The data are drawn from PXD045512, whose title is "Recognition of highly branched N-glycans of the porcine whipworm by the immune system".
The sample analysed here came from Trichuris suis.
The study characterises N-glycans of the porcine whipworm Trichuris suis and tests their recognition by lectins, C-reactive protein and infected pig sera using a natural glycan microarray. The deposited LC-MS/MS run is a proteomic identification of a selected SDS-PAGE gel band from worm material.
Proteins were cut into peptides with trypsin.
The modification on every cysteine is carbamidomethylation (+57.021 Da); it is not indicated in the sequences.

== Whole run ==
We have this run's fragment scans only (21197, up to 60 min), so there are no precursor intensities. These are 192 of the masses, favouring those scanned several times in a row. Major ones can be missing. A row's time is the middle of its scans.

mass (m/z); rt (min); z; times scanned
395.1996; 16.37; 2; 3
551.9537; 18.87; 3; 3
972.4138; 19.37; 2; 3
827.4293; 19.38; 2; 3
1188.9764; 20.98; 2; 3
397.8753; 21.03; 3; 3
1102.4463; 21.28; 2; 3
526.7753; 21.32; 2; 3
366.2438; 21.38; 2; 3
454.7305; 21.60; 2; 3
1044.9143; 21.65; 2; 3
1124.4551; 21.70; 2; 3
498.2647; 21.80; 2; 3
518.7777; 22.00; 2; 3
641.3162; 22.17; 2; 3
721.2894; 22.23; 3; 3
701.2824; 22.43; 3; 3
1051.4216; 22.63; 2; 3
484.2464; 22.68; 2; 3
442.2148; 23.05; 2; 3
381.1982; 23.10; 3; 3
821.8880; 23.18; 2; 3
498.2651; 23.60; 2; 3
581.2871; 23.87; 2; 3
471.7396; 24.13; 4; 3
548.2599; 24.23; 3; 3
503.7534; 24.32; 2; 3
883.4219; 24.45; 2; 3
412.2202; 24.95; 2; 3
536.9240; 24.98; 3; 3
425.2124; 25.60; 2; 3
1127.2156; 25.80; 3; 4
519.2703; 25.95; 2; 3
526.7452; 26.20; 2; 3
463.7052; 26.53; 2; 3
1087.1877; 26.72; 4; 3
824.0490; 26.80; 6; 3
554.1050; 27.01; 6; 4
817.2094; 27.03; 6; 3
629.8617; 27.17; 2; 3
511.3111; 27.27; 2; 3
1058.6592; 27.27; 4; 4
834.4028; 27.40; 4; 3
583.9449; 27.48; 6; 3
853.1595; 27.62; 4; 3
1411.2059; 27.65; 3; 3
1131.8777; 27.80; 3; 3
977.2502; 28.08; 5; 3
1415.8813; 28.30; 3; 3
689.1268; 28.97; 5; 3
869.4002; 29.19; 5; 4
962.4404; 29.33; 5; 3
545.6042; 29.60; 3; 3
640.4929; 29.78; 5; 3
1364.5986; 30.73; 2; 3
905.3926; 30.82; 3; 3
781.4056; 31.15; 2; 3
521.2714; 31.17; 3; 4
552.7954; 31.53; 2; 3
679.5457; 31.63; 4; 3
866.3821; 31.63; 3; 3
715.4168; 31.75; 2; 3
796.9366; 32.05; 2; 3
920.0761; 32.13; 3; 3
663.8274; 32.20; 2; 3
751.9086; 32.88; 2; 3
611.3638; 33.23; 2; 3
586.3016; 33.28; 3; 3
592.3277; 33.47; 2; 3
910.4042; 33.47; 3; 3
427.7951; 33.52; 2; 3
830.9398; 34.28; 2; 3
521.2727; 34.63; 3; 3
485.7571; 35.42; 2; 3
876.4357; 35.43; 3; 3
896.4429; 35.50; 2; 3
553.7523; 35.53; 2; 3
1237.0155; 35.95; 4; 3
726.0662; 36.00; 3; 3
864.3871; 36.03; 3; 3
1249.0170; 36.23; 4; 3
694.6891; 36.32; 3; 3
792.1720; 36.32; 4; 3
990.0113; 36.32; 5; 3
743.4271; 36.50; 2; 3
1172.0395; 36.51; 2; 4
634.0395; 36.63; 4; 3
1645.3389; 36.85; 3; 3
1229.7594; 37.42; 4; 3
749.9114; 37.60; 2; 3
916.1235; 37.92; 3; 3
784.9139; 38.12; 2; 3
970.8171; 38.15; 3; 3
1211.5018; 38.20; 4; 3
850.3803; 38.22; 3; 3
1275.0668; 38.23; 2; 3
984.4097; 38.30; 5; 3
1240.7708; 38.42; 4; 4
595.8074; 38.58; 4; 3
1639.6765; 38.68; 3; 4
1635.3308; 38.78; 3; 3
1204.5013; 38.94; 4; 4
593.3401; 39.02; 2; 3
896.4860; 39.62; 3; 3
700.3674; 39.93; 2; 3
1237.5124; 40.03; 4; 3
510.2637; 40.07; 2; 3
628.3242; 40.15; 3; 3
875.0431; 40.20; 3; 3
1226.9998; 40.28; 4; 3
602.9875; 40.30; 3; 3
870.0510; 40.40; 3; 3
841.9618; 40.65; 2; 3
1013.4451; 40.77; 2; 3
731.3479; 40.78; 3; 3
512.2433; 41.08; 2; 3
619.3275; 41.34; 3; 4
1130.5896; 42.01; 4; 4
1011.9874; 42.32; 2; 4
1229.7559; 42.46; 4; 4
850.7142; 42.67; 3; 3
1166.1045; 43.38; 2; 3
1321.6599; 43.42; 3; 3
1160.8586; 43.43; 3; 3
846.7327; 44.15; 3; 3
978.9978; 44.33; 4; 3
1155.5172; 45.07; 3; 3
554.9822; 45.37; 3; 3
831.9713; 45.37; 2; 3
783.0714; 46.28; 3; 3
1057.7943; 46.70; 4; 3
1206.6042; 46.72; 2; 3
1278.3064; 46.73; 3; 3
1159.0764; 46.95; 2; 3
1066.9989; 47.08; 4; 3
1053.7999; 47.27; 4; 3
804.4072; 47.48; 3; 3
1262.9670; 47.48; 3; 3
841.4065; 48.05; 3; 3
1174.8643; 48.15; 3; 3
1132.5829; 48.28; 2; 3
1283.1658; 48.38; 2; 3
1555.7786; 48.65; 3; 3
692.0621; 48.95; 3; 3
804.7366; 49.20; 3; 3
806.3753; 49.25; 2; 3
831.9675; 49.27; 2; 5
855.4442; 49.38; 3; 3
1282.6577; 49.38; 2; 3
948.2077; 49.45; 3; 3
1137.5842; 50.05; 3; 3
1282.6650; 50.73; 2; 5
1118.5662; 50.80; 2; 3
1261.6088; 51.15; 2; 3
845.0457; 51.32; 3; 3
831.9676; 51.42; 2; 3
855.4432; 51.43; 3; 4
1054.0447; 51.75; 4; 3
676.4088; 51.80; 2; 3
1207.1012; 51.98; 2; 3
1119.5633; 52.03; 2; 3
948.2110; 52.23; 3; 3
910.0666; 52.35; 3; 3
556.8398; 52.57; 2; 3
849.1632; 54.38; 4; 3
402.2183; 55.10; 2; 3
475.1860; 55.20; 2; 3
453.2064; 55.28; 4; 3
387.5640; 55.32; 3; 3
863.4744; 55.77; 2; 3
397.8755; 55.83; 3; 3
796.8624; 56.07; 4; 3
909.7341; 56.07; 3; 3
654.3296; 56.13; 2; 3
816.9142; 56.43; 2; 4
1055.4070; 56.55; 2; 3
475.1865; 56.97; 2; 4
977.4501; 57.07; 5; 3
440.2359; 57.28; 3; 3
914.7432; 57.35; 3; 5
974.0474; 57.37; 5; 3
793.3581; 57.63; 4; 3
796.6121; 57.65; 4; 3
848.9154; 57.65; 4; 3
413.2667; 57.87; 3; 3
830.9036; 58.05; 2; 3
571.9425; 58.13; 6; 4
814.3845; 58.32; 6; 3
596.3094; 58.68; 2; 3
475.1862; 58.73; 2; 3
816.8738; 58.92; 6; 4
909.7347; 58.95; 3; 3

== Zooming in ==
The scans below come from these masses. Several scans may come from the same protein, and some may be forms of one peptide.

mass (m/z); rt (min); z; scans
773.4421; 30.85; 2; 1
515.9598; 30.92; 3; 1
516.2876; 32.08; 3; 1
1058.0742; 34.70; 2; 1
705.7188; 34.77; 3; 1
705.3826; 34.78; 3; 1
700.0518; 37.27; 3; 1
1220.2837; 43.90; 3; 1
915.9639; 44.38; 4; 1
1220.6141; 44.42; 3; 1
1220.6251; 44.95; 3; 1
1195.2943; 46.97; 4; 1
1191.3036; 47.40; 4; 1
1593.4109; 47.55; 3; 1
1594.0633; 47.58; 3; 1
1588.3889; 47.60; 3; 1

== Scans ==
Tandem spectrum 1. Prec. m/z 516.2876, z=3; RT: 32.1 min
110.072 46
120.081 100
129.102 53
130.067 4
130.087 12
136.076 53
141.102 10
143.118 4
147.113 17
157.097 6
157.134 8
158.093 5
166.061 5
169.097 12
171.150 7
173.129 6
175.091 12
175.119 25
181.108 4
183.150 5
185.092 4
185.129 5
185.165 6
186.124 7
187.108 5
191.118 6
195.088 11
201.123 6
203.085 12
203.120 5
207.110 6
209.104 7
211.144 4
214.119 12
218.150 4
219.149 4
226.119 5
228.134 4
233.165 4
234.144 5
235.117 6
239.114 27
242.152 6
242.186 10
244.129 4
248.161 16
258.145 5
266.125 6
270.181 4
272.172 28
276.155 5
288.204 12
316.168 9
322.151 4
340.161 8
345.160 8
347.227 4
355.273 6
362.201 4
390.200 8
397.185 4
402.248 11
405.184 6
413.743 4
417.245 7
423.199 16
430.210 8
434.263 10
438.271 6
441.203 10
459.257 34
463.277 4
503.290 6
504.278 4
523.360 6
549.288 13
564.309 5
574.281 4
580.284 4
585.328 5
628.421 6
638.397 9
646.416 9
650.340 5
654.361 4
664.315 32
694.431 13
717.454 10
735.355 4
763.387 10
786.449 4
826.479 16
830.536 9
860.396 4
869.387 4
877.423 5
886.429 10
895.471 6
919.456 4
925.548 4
Potential peptides:
#1 LKIPAFNVN[Deamidated]DSVTK [99%]
Ions assigned: 120.081 (F immonium); 129.102 (y1-H2O); 130.087 (y1-NH3); 147.113 (y1); 218.150 (b4-NH3^2); 242.186 (b2); 248.161 (y2); 316.168 (internal PAF); 347.227 (y3); 355.273 (b3); 430.210 (y8-H2O^2); 434.263 (y4); 523.360 (b5); 549.288 (y5); 650.340 (b12^2); 664.315 (y6); 763.387 (y7); 860.396 (y8-NH3); 877.423 (y8)

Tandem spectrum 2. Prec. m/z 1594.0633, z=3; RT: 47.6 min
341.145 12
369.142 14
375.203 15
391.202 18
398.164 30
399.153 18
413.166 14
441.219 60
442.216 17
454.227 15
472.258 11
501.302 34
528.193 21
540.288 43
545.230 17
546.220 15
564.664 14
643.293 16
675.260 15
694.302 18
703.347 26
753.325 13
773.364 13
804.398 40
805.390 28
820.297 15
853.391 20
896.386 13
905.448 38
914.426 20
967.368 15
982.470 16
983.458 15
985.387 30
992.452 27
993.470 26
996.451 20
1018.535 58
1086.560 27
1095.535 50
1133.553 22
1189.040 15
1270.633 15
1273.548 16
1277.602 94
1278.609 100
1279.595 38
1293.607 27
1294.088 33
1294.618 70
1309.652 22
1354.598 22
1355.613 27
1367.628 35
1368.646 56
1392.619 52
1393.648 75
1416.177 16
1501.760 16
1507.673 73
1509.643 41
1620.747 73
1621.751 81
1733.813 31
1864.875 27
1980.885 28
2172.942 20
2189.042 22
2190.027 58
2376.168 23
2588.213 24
Potential peptides:
#1 GETEEEYFW[Oxidation]CIEQTIIFPDGQPLNMILDDGSDLTTYVHER at M+3 [60%]
#2 GETEEEYFWCIEQTIIFP[Oxidation]DGQPLNMILDDGSDLTTYVHER at M+3 [15%]
#3 GETEEEYFWCIEQTIIFPDGQPLNM[Oxidation]ILDDGSDLTTYVHER at M+3 [5%]
#4 something unlisted [20%]
Too few site-determining ions to place the modification firmly.
Ions assigned (first sequence): 398.164 (internal PDGQ); 399.153 (b4-H2O); 441.219 (y3); 472.258 (internal LNMI); 528.193 (b5-H2O); 540.288 (y4); 675.260 (b6); 703.347 (y5); 804.398 (y6); 820.297 (b7-H2O); 905.448 (y7); 967.368 (b8-H2O); 985.387 (b8); 1018.535 (y8); 1133.553 (y9); 1277.602 (y11); 1278.609 (y11 M+1); 1293.607 (y23^2); 1392.619 (y12); 1507.673 (y13); 1620.747 (y14); 1621.751 (y14 M+1); 1733.813 (y15); 1864.875 (y16); 2189.042 (y19); 2190.027 (y19 M+1)

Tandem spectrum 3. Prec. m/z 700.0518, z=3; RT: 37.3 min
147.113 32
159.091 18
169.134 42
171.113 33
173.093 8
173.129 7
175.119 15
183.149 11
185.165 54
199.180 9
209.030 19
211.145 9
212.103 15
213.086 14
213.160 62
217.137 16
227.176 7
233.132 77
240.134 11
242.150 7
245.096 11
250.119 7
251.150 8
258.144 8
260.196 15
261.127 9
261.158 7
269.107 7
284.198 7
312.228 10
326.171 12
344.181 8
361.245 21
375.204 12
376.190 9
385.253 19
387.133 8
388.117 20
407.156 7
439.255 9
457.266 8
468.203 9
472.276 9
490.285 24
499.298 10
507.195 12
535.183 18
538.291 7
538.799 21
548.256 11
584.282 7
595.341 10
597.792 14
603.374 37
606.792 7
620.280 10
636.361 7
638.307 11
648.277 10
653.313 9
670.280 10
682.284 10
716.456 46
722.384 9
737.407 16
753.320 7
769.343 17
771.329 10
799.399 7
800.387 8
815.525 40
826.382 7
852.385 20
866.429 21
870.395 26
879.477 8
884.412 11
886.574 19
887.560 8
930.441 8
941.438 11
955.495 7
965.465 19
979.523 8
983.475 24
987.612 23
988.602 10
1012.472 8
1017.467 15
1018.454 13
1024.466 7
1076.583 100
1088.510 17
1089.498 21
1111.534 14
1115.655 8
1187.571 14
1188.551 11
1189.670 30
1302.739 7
Potential peptides:
#1 VAGCLHMTIQTAVLIETLK [99%]
Ions assigned: 147.113 (y1); 171.113 (b2); 260.196 (y2); 284.198 (internal AVL); 326.171 (internal IET-H2O); 344.181 (internal IET); 361.245 (y3); 457.266 (internal LIET); 468.203 (internal GCLH); 472.276 (y4-H2O); 490.285 (y4); 597.792 (b11-H2O^2); 603.374 (y5); 606.792 (b11^2); 638.307 (b6); 716.456 (y6); 769.343 (b7); 815.525 (y7); 852.385 (b8-H2O); 870.395 (b8); 886.574 (y8); 965.465 (b9-H2O); 983.475 (b9); 987.612 (y9); 1111.534 (b10); 1115.655 (y10)
Probable co-eluting peptide: VLVASMFNDYLK, charge 2, m/z 700.37; its peaks: 213.160 (b2); 312.228 (b3); 538.291 (y4); 799.399 (y6); 930.441 (y7); 1017.467 (y8); 1088.510 (y9); 1187.571 (y10)

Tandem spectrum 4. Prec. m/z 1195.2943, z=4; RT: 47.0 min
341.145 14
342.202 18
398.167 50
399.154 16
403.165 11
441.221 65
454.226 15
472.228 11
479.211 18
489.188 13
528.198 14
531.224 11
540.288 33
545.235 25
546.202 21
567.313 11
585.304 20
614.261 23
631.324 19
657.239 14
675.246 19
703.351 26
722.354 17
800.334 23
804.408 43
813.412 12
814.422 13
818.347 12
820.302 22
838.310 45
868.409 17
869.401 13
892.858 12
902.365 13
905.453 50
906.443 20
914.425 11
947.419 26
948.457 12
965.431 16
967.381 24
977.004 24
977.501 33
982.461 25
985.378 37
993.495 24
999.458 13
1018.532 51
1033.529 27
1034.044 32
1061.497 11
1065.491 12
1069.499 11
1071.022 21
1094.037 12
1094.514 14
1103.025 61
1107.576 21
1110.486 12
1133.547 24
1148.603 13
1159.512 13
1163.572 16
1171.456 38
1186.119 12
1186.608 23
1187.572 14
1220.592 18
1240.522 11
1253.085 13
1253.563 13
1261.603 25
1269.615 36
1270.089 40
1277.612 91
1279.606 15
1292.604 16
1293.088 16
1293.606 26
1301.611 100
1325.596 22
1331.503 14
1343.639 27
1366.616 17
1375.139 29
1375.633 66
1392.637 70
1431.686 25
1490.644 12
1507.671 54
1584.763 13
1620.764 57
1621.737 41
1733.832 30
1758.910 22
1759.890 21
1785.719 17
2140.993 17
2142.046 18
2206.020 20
Potential peptides:
#1 GETEEEYFWCIEQTIIFPDGQPLNM[Oxidation]ILDDGSDLTTYVHER at M+1 [80%]
#2 GETEEEYFWCIEQ[Deamidated]TIIFPDGQPLNM[Oxidation]ILDDGSDLTTYVHER [15%]
The 1 Da shift has two readings: isotope or deamidation.
Ions assigned (first sequence): 342.202 (internal ILD); 398.167 (internal PDGQ); 399.154 (b4-H2O); 403.165 (internal CIE); 441.221 (y3); 528.198 (b5-H2O); 531.224 (internal CIEQ); 540.288 (y4); 546.202 (b5); 585.304 (internal PLNM[Oxidation]I); 657.239 (b6-H2O); 675.246 (b6); 703.351 (y5); 804.408 (y6); 820.302 (b7-H2O); 838.310 (b7); 905.453 (y7); 985.378 (b8); 1018.532 (y8); 1071.022 (y19-CH4SO^2); 1094.514 (y19-NH3^2); 1103.025 (y19^2); 1133.547 (y9); 1171.456 (b9); 1220.592 (y10); 1253.085 (y22^2); 1269.615 (y23-CH4SO^2); 1277.612 (y11); 1292.604 (y23-H2O^2); 1293.088 (y23-NH3^2); 1301.611 (y23^2); 1331.503 (b10); 1366.616 (y24-NH3^2); 1375.139 (y24^2); 1375.633 (y24^2 M+1); 1392.637 (y12); 1431.686 (y25^2); 1490.644 (y13-NH3); 1507.671 (y13); 1620.764 (y14); 1733.832 (y15)

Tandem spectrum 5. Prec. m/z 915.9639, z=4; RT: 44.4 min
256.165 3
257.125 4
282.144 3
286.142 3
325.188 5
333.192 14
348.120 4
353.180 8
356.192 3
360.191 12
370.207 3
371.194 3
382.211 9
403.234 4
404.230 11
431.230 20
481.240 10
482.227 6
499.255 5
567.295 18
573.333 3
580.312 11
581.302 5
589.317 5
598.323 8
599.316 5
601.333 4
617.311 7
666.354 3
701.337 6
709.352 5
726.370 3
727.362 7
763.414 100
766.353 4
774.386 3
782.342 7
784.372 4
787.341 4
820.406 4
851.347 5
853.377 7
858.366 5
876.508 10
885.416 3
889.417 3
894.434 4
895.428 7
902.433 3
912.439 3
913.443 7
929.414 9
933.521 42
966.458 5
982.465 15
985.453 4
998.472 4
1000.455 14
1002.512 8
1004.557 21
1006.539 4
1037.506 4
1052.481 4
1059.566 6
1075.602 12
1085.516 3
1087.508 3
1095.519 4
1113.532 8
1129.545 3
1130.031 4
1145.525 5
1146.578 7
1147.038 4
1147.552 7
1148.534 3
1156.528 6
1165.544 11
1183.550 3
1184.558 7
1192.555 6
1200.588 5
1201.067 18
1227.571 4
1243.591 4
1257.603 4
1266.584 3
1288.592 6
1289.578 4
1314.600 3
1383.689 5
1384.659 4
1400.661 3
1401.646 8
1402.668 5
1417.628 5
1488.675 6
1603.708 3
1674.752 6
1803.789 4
Potential peptides:
#1 ELGAQVQ[Deamidated]WSSSNIFSTQDHAAAALAAAGIPVYAWK at M+1 [90%]
Ions assigned: 256.165 (internal AAL); 257.125 (internal GAQ); 282.144 (b3-H2O); 333.192 (y2); 353.180 (b4-H2O); 356.192 (internal GAQV); 360.191 (internal PVY); 370.207 (internal LGAQ); 371.194 (b4); 382.211 (y6^2); 404.230 (y3); 431.230 (internal PVYA); 481.240 (b5-H2O); 482.227 (b5-NH3); 499.255 (b5); 567.295 (y4); 580.312 (b6-H2O); 581.302 (b6-NH3); 598.323 (b6); 599.316 (y18^3); 617.311 (internal PVYAW); 666.354 (y5); 709.352 (b7-H2O); 727.362 (b7); 763.414 (y6); 876.508 (y7); 895.428 (b8-H2O); 913.443 (b8); 933.521 (y8); 982.465 (b9-H2O); 1004.557 (y9); 1075.602 (y10); 1085.516 (b20-H2O^2); 1087.508 (b10); 1130.031 (b21^2); 1156.528 (b11-H2O); 1165.544 (b22^2); 1192.555 (b23-NH3^2); 1201.067 (b23^2); 1257.603 (b24^2); 1288.592 (b12); 1384.659 (b13-NH3); 1401.646 (b13)

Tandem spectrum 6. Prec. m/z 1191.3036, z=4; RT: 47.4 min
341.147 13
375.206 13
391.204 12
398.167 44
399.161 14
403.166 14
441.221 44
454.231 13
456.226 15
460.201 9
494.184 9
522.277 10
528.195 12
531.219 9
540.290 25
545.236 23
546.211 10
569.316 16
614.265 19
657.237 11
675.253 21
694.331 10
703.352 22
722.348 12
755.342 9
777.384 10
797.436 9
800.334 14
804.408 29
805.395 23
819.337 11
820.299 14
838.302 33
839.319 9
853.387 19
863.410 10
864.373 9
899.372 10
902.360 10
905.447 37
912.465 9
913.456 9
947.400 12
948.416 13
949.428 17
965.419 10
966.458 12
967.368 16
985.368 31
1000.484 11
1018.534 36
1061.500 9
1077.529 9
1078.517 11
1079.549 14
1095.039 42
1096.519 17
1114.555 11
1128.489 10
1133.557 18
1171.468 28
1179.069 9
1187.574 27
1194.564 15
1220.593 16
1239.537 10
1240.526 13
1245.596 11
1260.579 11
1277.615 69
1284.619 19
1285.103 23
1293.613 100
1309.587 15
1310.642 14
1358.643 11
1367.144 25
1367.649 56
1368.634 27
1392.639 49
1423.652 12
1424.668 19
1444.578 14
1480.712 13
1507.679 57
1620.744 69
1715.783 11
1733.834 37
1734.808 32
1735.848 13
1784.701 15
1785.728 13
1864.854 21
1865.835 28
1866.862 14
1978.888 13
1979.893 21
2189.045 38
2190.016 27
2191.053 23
Potential peptides:
#1 GETEEEYFWCIEQTIIFPDGQPLNMILDDGSDLTTYVHER at M+1 [95%]
Ions assigned: 398.167 (internal PDGQ); 403.166 (internal CIE); 441.221 (y3); 456.226 (internal PLNM); 460.201 (internal WCI); 494.184 (internal FWC); 522.277 (y4-H2O); 528.195 (b5-H2O); 540.290 (y4); 546.211 (b5); 569.316 (internal PLNMI); 657.237 (b6-H2O); 675.253 (b6); 703.352 (y5); 804.408 (y6); 820.299 (b7-H2O); 838.302 (b7); 905.447 (y7); 967.368 (b8-H2O); 985.368 (b8); 1018.534 (y8); 1095.039 (y19^2); 1133.557 (y9); 1171.468 (b9); 1179.069 (y21-NH3^2); 1187.574 (y21^2); 1220.593 (y10); 1260.579 (y11-NH3); 1277.615 (y11); 1284.619 (y23-H2O^2); 1285.103 (y23-NH3^2); 1293.613 (y23^2); 1358.643 (y24-NH3^2); 1367.144 (y24^2); 1367.649 (y24^2 M+1); 1392.639 (y12); 1444.578 (b11); 1507.679 (y13); 1620.744 (y14); 1733.834 (y15); 1784.701 (b14-H2O); 1785.728 (b14-NH3); 1864.854 (y16); 1978.888 (y17); 1979.893 (y17 M+1); 2189.045 (y19)

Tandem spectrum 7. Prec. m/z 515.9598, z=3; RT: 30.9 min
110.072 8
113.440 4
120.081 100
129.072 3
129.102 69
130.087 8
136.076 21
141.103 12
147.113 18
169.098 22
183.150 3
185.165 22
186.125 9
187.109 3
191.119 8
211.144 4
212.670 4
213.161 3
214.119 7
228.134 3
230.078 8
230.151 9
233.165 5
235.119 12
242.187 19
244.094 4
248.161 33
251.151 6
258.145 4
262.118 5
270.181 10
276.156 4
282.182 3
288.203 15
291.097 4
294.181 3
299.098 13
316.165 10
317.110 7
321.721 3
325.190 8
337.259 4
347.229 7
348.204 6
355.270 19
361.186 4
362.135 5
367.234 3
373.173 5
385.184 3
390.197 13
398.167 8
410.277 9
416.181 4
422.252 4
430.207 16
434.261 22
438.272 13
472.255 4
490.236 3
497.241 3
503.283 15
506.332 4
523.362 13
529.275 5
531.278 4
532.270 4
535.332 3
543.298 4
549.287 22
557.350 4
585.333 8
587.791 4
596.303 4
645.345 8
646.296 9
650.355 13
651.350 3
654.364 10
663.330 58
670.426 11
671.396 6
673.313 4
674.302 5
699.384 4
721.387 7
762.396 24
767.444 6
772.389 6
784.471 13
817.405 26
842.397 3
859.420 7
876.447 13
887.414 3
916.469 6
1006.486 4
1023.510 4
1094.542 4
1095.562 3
Against scan 1, this peptide measures about 0.98 Da lighter. Recurring here: that scan's b2, b3, b5, y1, y2, y3, y4 and y5. Shifted by that mass: scan 1's y6 to 663.330, y7 to 762.396, y8 to 876.447.
Potential peptides:
#1 LKIPAFNVNDSVTK [99%]
Ions assigned: 120.081 (F immonium); 129.102 (y1-H2O); 130.087 (y1-NH3); 141.103 (internal PA-CO); 147.113 (y1); 169.098 (internal PA); 183.150 (internal IP-CO); 186.125 (internal NV-CO); 187.109 (internal SV); 211.144 (internal IP); 214.119 (internal NV); 230.078 (internal ND); 230.151 (y2-H2O); 242.187 (b2); 248.161 (y2); 262.118 (internal FN); 282.182 (internal IPA); 299.098 (internal NDS-H2O); 316.165 (internal PAF); 317.110 (internal NDS); 337.259 (b3-H2O); 347.229 (y3); 355.270 (b3); 361.186 (internal FNV); 410.277 (internal KIPA); 430.207 (y8-NH3^2); 434.261 (y4); 506.332 (b5-NH3); 523.362 (b5); 529.275 (internal PAFNV); 531.278 (y5-H2O); 549.287 (y5); 587.791 (y11-NH3^2); 596.303 (y11^2); 646.296 (y6-NH3); 663.330 (y6); 670.426 (b6); 762.396 (y7); 767.444 (b7-NH3); 784.471 (b7); 859.420 (y8-NH3); 876.447 (y8); 1006.486 (y9-NH3); 1023.510 (y9); 1094.542 (y10)

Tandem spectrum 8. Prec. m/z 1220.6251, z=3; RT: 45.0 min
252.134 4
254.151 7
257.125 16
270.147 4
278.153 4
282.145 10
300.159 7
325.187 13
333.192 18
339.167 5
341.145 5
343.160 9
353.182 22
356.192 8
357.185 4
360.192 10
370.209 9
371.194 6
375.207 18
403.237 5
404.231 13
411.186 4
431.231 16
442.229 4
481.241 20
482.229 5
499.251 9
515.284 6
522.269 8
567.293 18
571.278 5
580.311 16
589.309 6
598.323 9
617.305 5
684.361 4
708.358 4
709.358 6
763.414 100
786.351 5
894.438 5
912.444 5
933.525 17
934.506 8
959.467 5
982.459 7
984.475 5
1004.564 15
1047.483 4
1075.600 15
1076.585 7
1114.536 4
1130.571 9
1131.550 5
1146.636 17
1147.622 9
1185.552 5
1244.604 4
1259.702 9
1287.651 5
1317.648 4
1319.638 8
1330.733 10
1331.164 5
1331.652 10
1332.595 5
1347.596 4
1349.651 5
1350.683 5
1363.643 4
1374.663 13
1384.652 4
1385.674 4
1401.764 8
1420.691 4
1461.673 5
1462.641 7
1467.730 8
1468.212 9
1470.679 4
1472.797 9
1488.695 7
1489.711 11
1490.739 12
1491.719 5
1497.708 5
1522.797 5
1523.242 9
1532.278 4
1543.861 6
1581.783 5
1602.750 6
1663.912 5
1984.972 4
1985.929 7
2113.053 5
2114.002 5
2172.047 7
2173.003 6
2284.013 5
Potential peptides:
#1 ELGAQVQWSSSNIFSTQ[Deamidated]DHAAAALAAAGIPVYAWK [65%]
#2 ELGAQVQWSSSN[Deamidated]IFSTQDHAAAALAAAGIPVYAWK [25%]
Ions assigned (first sequence): 257.125 (internal GAQ); 282.145 (b3-H2O); 300.159 (b3); 333.192 (y2); 353.182 (b4-H2O); 356.192 (internal QVQ); 360.192 (internal PVY); 370.209 (internal LGAQ); 371.194 (b4); 404.231 (y3); 431.231 (internal PVYA); 481.241 (b5-H2O); 482.229 (b5-NH3); 499.251 (b5); 567.293 (y4); 580.311 (b6-H2O); 598.323 (b6); 617.305 (internal PVYAW); 708.358 (b7-H2O); 709.358 (b7-NH3); 763.414 (y6); 894.438 (b8-H2O); 912.444 (b8); 933.525 (y8); 982.459 (b9-NH3); 1004.564 (y9); 1075.600 (y10); 1130.571 (y22^2); 1146.636 (y11); 1259.702 (y12); 1287.651 (y25^2); 1319.638 (b26-H2O^2); 1330.733 (y13); 1331.164 (y26^2); 1374.663 (y27^2); 1401.764 (y14); 1467.730 (y28^2); 1472.797 (y15); 1497.708 (b30^2); 1523.242 (y29-NH3^2); 1543.861 (y16); 1663.912 (y17-NH3); 2113.053 (y21)

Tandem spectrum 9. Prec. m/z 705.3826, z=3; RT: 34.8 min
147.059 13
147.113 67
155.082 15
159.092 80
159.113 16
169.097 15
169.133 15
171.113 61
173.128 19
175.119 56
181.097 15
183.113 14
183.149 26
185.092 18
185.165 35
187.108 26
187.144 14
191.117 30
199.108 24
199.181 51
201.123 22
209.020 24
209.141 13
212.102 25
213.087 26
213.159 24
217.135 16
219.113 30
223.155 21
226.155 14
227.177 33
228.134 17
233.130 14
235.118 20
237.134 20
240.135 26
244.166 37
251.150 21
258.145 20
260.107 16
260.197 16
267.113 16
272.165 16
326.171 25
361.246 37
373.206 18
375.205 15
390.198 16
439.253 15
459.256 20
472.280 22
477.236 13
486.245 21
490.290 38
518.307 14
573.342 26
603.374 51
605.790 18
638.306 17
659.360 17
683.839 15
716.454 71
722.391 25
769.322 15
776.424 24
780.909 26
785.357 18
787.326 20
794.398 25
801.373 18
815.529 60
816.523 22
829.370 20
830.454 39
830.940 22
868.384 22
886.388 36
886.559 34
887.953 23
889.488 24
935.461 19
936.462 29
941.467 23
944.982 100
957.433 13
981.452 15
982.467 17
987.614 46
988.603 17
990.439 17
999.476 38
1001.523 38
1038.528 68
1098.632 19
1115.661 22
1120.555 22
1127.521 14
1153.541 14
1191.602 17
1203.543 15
Compared with scan 3, this peptide measures about 15.99 Da heavier. Recurring here: that scan's y3, y4, y5, y6, y7, y8, y9 and y10. Moved by the same mass: that scan's b8 to 886.388, b9 to 999.476, b10 to 1127.521.
Potential peptides:
#1 VAGCLHM[Oxidation]TIQTAVLIETLK [99%]
Ions assigned: 147.113 (y1); 171.113 (b2); 228.134 (b3); 237.134 (y4-NH3^2); 260.197 (y2); 361.246 (y3); 472.280 (y4-H2O); 490.290 (y4); 603.374 (y5); 605.790 (b11-H2O^2); 638.306 (b6); 716.454 (y6); 785.357 (b7); 815.529 (y7); 868.384 (b8-H2O); 886.388 (b8); 886.559 (y8); 981.452 (b9-H2O); 987.614 (y9); 999.476 (b9); 1098.632 (y10-NH3); 1115.661 (y10); 1127.521 (b10)

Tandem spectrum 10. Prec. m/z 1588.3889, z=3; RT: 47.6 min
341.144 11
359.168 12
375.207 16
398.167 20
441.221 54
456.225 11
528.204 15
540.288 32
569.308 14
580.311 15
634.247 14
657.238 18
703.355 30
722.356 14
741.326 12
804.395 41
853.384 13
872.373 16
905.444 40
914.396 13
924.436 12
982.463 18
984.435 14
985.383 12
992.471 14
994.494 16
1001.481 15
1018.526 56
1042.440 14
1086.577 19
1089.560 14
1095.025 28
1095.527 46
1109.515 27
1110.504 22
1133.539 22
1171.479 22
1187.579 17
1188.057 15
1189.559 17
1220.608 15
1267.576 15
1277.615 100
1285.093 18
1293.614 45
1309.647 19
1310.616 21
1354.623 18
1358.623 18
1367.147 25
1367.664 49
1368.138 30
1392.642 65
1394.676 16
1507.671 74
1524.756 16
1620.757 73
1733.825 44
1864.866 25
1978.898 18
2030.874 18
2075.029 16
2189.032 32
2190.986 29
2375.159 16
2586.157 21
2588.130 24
Potential peptides:
#1 GETEEEYFWCIEQTIIFPDGQPLNMILDDGSDLTTYVHER at M+2 [75%]
#2 GETEEEYFWCIEQ[Deamidated]TIIFPDGQPLNMILDDGSDLTTYVHER at M+1 [25%]
The 1 Da shift has two readings: isotope or deamidation.
Ions assigned (first sequence): 398.167 (internal PDGQ); 441.221 (y3); 456.225 (internal PLNM); 528.204 (b5-H2O); 540.288 (y4); 657.238 (b6-H2O); 703.355 (y5); 804.395 (y6); 905.444 (y7); 924.436 (y16-NH3^2); 985.383 (b8); 1018.526 (y8); 1095.025 (y19^2); 1095.527 (y19^2 M+1); 1133.539 (y9); 1171.479 (b9); 1187.579 (y21^2); 1220.608 (y10); 1277.615 (y11); 1285.093 (y23-NH3^2); 1293.614 (y23^2); 1358.623 (y24-NH3^2); 1367.147 (y24^2); 1392.642 (y12); 1507.671 (y13); 1620.757 (y14); 1733.825 (y15); 1864.866 (y16); 1978.898 (y17); 2189.032 (y19)

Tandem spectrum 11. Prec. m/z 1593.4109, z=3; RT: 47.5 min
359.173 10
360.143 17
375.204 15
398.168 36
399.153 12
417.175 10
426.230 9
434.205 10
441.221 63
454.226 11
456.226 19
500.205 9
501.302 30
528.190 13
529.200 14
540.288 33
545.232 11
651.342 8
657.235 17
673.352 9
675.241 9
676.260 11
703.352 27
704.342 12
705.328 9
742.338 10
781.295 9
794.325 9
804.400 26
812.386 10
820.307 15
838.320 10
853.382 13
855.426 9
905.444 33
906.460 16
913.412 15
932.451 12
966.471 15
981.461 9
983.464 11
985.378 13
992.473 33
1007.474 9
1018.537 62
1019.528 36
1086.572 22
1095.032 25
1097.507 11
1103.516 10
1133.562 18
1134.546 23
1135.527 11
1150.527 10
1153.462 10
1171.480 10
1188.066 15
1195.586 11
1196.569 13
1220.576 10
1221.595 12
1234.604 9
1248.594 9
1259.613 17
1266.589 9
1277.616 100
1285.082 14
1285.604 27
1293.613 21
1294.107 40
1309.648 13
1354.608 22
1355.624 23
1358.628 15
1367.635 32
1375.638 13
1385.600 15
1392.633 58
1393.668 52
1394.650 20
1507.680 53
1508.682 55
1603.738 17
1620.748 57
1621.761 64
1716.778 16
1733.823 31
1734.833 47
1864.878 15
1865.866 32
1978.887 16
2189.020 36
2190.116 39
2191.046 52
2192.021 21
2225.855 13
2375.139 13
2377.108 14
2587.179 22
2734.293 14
Potential peptides:
#1 GETEEEYFW[Oxidation]CIEQTIIFPDGQPLNMILDDGSDLTTYVHER at M+1 [65%]
#2 GETEEEYFWCIEQTIIFP[Oxidation]DGQPLNMILDDGSDLTTYVHER at M+1 [25%]
#3 something unlisted [10%]
Too few site-determining ions to place the modification firmly.
Ions assigned (first sequence): 359.173 (internal LNM); 398.168 (internal PDGQ); 399.153 (b4-H2O); 417.175 (internal FPDG); 441.221 (y3); 456.226 (internal PLNM); 528.190 (b5-H2O); 540.288 (y4); 657.235 (b6-H2O); 675.241 (b6); 703.352 (y5); 804.400 (y6); 820.307 (b7-H2O); 838.320 (b7); 905.444 (y7); 981.461 (y17-NH3^2); 985.378 (b8); 1018.537 (y8); 1095.032 (y19^2); 1133.562 (y9); 1150.527 (y20-NH3^2); 1220.576 (y10); 1259.613 (y11-H2O); 1277.616 (y11); 1285.082 (y23-NH3^2); 1293.613 (y23^2); 1294.107 (y23^2 M+1); 1358.628 (y24-NH3^2); 1375.638 (y12-NH3); 1392.633 (y12); 1507.680 (y13); 1508.682 (y13 M+1); 1603.738 (y14-NH3); 1620.748 (y14); 1621.761 (y14 M+1); 1716.778 (y15-NH3); 1733.823 (y15); 1734.833 (y15 M+1); 1864.878 (y16); 1865.866 (y16 M+1); 1978.887 (y17); 2189.020 (y19)

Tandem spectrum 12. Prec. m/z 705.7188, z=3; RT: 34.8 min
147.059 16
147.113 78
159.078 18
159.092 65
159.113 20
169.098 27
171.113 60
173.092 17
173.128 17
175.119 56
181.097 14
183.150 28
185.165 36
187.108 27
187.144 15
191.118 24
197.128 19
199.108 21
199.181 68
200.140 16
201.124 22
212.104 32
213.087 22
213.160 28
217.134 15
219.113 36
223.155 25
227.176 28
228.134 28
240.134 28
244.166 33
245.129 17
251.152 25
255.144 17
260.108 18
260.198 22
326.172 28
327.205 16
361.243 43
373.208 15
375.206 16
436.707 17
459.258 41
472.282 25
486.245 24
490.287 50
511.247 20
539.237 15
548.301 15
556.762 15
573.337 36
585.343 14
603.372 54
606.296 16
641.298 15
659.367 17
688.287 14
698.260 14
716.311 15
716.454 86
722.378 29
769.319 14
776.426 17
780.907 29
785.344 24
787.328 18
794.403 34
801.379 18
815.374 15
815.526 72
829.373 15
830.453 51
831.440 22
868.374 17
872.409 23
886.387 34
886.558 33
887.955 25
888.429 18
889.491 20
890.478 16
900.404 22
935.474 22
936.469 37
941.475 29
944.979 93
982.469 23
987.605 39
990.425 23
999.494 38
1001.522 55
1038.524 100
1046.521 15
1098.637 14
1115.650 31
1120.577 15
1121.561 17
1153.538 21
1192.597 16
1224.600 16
Potential peptides:
#1 VAGCLHM[Oxidation]TIQTAVLIETLK at M+1 [95%]
Ions assigned: 147.113 (y1); 171.113 (b2); 200.140 (a3); 228.134 (b3); 260.198 (y2); 361.243 (y3); 472.282 (y4-H2O); 490.287 (y4); 603.372 (y5); 641.298 (b12-H2O^2); 716.454 (y6); 785.344 (b7); 815.526 (y7); 868.374 (b8-H2O); 886.387 (b8); 886.558 (y8); 935.474 (b9-CH4SO); 987.605 (y9); 999.494 (b9); 1098.637 (y10-NH3); 1115.650 (y10)

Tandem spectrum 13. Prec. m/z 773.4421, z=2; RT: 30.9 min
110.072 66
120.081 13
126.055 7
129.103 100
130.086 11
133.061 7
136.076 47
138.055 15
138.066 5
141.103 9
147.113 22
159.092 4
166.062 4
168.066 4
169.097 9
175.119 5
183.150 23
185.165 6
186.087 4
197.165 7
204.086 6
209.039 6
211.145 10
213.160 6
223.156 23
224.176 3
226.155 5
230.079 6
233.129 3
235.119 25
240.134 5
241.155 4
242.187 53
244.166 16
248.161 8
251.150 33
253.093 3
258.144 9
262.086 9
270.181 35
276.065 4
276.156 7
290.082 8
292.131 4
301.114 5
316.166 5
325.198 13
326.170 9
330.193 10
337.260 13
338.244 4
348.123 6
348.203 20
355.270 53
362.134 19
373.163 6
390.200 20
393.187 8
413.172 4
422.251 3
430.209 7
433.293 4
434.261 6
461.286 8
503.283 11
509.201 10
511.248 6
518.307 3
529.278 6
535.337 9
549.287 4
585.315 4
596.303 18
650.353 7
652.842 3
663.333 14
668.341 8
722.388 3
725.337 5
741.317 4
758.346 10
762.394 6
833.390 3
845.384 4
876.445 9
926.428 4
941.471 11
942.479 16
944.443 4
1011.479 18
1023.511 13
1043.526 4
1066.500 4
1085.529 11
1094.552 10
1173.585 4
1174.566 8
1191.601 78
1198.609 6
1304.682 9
Same neutral mass as scan 7, in a different charge state and at about the same time. Shared peaks include scan 7's y4, y5, y6, y7, y8, y9, y10 and y11^2.
Potential peptides:
#1 LKIPAFNVNDSVTK [90%]
Ions assigned: 120.081 (F immonium); 129.103 (y1-H2O); 130.086 (y1-NH3); 147.113 (y1); 224.176 (b2-H2O); 242.187 (b2); 248.161 (y2); 316.166 (internal PAF); 337.260 (b3-H2O); 338.244 (b3-NH3); 355.270 (b3); 430.209 (y8-NH3^2); 434.261 (y4); 529.278 (internal PAFNV); 549.287 (y5); 596.303 (y11^2); 652.842 (y12^2); 663.333 (y6); 762.394 (y7); 876.445 (y8); 1023.511 (y9); 1094.552 (y10); 1173.585 (y11-H2O); 1174.566 (y11-NH3); 1191.601 (y11); 1304.682 (y12)

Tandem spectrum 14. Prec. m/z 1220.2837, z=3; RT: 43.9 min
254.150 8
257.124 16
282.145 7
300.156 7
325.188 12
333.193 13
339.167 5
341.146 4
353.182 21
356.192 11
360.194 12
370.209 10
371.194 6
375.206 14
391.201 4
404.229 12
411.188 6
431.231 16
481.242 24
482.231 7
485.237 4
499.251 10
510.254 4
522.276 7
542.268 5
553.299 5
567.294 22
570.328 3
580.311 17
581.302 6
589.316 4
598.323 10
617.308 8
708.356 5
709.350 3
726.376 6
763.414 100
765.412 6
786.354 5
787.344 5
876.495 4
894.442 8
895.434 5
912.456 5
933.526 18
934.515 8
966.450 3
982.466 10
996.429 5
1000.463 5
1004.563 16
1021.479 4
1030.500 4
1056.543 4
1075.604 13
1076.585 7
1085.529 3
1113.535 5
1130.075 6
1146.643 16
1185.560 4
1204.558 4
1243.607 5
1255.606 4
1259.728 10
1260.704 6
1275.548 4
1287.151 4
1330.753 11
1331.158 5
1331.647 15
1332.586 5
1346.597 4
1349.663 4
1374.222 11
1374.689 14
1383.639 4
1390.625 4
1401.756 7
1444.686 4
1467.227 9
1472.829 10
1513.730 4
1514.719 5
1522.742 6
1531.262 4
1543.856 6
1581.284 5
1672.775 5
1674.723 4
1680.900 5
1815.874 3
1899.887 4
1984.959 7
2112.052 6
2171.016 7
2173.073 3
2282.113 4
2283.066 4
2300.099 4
Potential peptides:
#1 ELGAQVQWSSSNIFSTQDHAAAALAAAGIPVYAWK [99%]
Ions assigned: 257.124 (internal GAQ); 282.145 (b3-H2O); 300.156 (b3); 333.193 (y2); 353.182 (b4-H2O); 356.192 (internal QVQ); 360.194 (internal PVY); 370.209 (internal LGAQ); 371.194 (b4); 404.229 (y3); 431.231 (internal PVYA); 481.242 (b5-H2O); 482.231 (b5-NH3); 499.251 (b5); 567.294 (y4); 570.328 (a6); 580.311 (b6-H2O); 581.302 (b6-NH3); 598.323 (b6); 617.308 (internal PVYAW); 708.356 (b7-H2O); 709.350 (b7-NH3); 726.376 (b7); 763.414 (y6); 876.495 (y7); 894.442 (b8-H2O); 895.434 (b8-NH3); 912.456 (b8); 933.526 (y8); 982.466 (b9-NH3); 1004.563 (y9); 1056.543 (y21^2); 1075.604 (y10); 1130.075 (y22^2); 1146.643 (y11); 1259.728 (y12); 1287.151 (y25^2); 1330.753 (y13); 1383.639 (b13-NH3); 1467.227 (y28^2); 1472.829 (y15); 1522.742 (y29-NH3^2); 1531.262 (y29^2); 1543.856 (y16); 1680.900 (y17); 2112.052 (y21)

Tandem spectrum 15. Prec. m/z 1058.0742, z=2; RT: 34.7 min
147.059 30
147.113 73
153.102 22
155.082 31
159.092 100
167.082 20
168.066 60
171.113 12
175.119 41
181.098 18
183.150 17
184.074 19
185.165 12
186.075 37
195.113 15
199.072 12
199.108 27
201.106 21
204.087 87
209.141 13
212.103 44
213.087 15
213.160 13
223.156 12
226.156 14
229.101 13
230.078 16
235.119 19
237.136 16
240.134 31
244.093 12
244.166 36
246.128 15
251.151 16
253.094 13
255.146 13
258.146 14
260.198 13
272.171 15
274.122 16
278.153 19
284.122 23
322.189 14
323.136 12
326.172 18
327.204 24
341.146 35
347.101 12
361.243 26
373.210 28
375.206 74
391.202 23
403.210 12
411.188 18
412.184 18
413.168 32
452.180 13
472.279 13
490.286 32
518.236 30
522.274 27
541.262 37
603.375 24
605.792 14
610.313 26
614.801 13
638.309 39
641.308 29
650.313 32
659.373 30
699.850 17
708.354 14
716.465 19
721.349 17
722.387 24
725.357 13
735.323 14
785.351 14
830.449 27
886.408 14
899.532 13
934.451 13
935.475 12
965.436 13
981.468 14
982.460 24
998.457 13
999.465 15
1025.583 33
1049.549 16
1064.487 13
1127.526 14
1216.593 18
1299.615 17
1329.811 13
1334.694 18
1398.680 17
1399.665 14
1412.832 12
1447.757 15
Potential peptides:
#1 VAGCLHM[Oxidation]TIQTAVLIETLK at M+1 [99%]
Ions assigned: 147.113 (y1); 153.102 (b2-H2O); 171.113 (b2); 260.198 (y2); 361.243 (y3); 472.279 (y4-H2O); 490.286 (y4); 603.375 (y5); 605.792 (b11-H2O^2); 610.313 (a6); 614.801 (b11^2); 638.309 (b6); 641.308 (b12-H2O^2); 650.313 (b12^2); 699.850 (b13^2); 716.465 (y6); 721.349 (b7-CH4SO); 785.351 (b7); 886.408 (b8); 935.475 (b9-CH4SO); 981.468 (b9-H2O); 999.465 (b9); 1127.526 (b10); 1299.615 (b12); 1329.811 (y12); 1334.694 (b13-CH4SO); 1398.680 (b13); 1412.832 (y13-CH4SO)

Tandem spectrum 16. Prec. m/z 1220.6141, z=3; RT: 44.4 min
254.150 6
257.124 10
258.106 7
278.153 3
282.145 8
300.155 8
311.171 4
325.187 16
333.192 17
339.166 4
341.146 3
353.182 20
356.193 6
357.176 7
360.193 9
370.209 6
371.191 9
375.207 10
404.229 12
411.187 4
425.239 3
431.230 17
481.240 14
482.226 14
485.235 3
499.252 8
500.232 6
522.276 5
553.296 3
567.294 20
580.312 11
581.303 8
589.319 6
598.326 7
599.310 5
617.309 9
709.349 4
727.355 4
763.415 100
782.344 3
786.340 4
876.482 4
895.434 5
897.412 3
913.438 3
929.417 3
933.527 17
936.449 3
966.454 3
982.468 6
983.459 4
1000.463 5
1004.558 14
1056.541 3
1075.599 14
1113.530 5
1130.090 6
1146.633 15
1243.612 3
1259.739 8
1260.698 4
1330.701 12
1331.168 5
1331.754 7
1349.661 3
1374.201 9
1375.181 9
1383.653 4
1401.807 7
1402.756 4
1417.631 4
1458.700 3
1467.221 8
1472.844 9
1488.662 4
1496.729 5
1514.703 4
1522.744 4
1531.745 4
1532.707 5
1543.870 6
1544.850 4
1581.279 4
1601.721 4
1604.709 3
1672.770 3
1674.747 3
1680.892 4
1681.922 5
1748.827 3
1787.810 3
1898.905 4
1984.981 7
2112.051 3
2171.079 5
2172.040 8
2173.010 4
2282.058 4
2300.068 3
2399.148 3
Relative to scan 14, this peptide measures about 0.99 Da heavier. The peaks in common include scan 14's y12, y15, y16, y17, y21, y21^2, y22^2 and y28^2. Shifted by that mass, divided by the ion's charge: scan 14's b7 to 727.355, b8 to 913.438, y29^2 to 1531.745.
Potential peptides:
#1 ELGAQVQ[Deamidated]WSSSNIFSTQDHAAAALAAAGIPVYAWK [99%]
Ions assigned: 257.124 (internal GAQ); 282.145 (b3-H2O); 300.155 (b3); 333.192 (y2); 353.182 (b4-H2O); 356.193 (internal GAQV); 357.176 (internal QVQ[Deamidated]); 360.193 (internal PVY); 370.209 (internal LGAQ); 371.191 (b4); 404.229 (y3); 431.230 (internal PVYA); 481.240 (b5-H2O); 482.226 (b5-NH3); 499.252 (b5); 567.294 (y4); 580.312 (b6-H2O); 581.303 (b6-NH3); 598.326 (b6); 617.309 (internal PVYAW); 709.349 (b7-H2O); 727.355 (b7); 763.415 (y6); 876.482 (y7); 895.434 (b8-H2O); 913.438 (b8); 933.527 (y8); 982.468 (b9-H2O); 983.459 (b9-NH3); 1000.463 (b9); 1004.558 (y9); 1056.541 (y21^2); 1075.599 (y10); 1130.090 (y22^2); 1146.633 (y11); 1259.739 (y12); 1330.701 (y26^2); 1374.201 (y27^2); 1383.653 (b13-H2O); 1401.807 (y14); 1458.700 (y28-NH3^2); 1467.221 (y28^2); 1472.844 (y15); 1522.744 (y29-H2O^2); 1531.745 (y29^2); 1543.870 (y16); 1581.279 (y30^2); 1680.892 (y17); 1748.827 (b34-NH3^2); 2112.051 (y21)

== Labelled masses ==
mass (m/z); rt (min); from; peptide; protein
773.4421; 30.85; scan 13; LKIPAFNVNDSVTK; Adenosylhomocysteinase (A0A085MXD7)
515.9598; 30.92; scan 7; LKIPAFNVNDSVTK; Adenosylhomocysteinase (A0A085MXD7)
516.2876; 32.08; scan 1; LKIPAFNVN[Deamidated]DSVTK; Adenosylhomocysteinase (A0A085MXD7)
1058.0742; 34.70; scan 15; VAGCLHM[Oxidation]TIQTAVLIETLK at M+1; Adenosylhomocysteinase (A0A085MXD7)
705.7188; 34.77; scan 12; VAGCLHM[Oxidation]TIQTAVLIETLK at M+1; Adenosylhomocysteinase (A0A085MXD7)
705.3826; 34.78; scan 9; VAGCLHM[Oxidation]TIQTAVLIETLK; Adenosylhomocysteinase (A0A085MXD7)
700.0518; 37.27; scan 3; VAGCLHMTIQTAVLIETLK; Adenosylhomocysteinase (A0A085MXD7)
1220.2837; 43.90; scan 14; ELGAQVQWSSSNIFSTQDHAAAALAAAGIPVYAWK; Adenosylhomocysteinase (A0A085MXD7)
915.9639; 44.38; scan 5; ELGAQVQ[Deamidated]WSSSNIFSTQDHAAAALAAAGIPVYAWK at M+1; Adenosylhomocysteinase (A0A085MXD7)
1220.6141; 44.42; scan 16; ELGAQVQ[Deamidated]WSSSNIFSTQDHAAAALAAAGIPVYAWK; Adenosylhomocysteinase (A0A085MXD7)
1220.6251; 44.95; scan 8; ELGAQVQWSSSNIFSTQ[Deamidated]DHAAAALAAAGIPVYAWK (uncertain); Adenosylhomocysteinase (A0A085MXD7)
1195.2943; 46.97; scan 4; GETEEEYFWCIEQTIIFPDGQPLNM[Oxidation]ILDDGSDLTTYVHER at M+1 (uncertain); Adenosylhomocysteinase (A0A085MXD7)
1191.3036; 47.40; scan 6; GETEEEYFWCIEQTIIFPDGQPLNMILDDGSDLTTYVHER at M+1; Adenosylhomocysteinase (A0A085MXD7)
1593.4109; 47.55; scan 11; GETEEEYFW[Oxidation]CIEQTIIFPDGQPLNMILDDGSDLTTYVHER at M+1 (site uncertain); Adenosylhomocysteinase (A0A085MXD7)
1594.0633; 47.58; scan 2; GETEEEYFW[Oxidation]CIEQTIIFPDGQPLNMILDDGSDLTTYVHER at M+3 (site uncertain); Adenosylhomocysteinase (A0A085MXD7)
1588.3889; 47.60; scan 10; GETEEEYFWCIEQTIIFPDGQPLNMILDDGSDLTTYVHER at M+2 (uncertain); Adenosylhomocysteinase (A0A085MXD7)

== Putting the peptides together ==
- Scans 1, 2, 3, 4, 5, 6, 7, 8, 9, 10, 11, 12, 13, 14, 15 and 16: 4 peptides of Adenosylhomocysteinase (M513_01073, A0A085MXD7). These scans cover residues 96-189 and 220-233 of its 479 residues.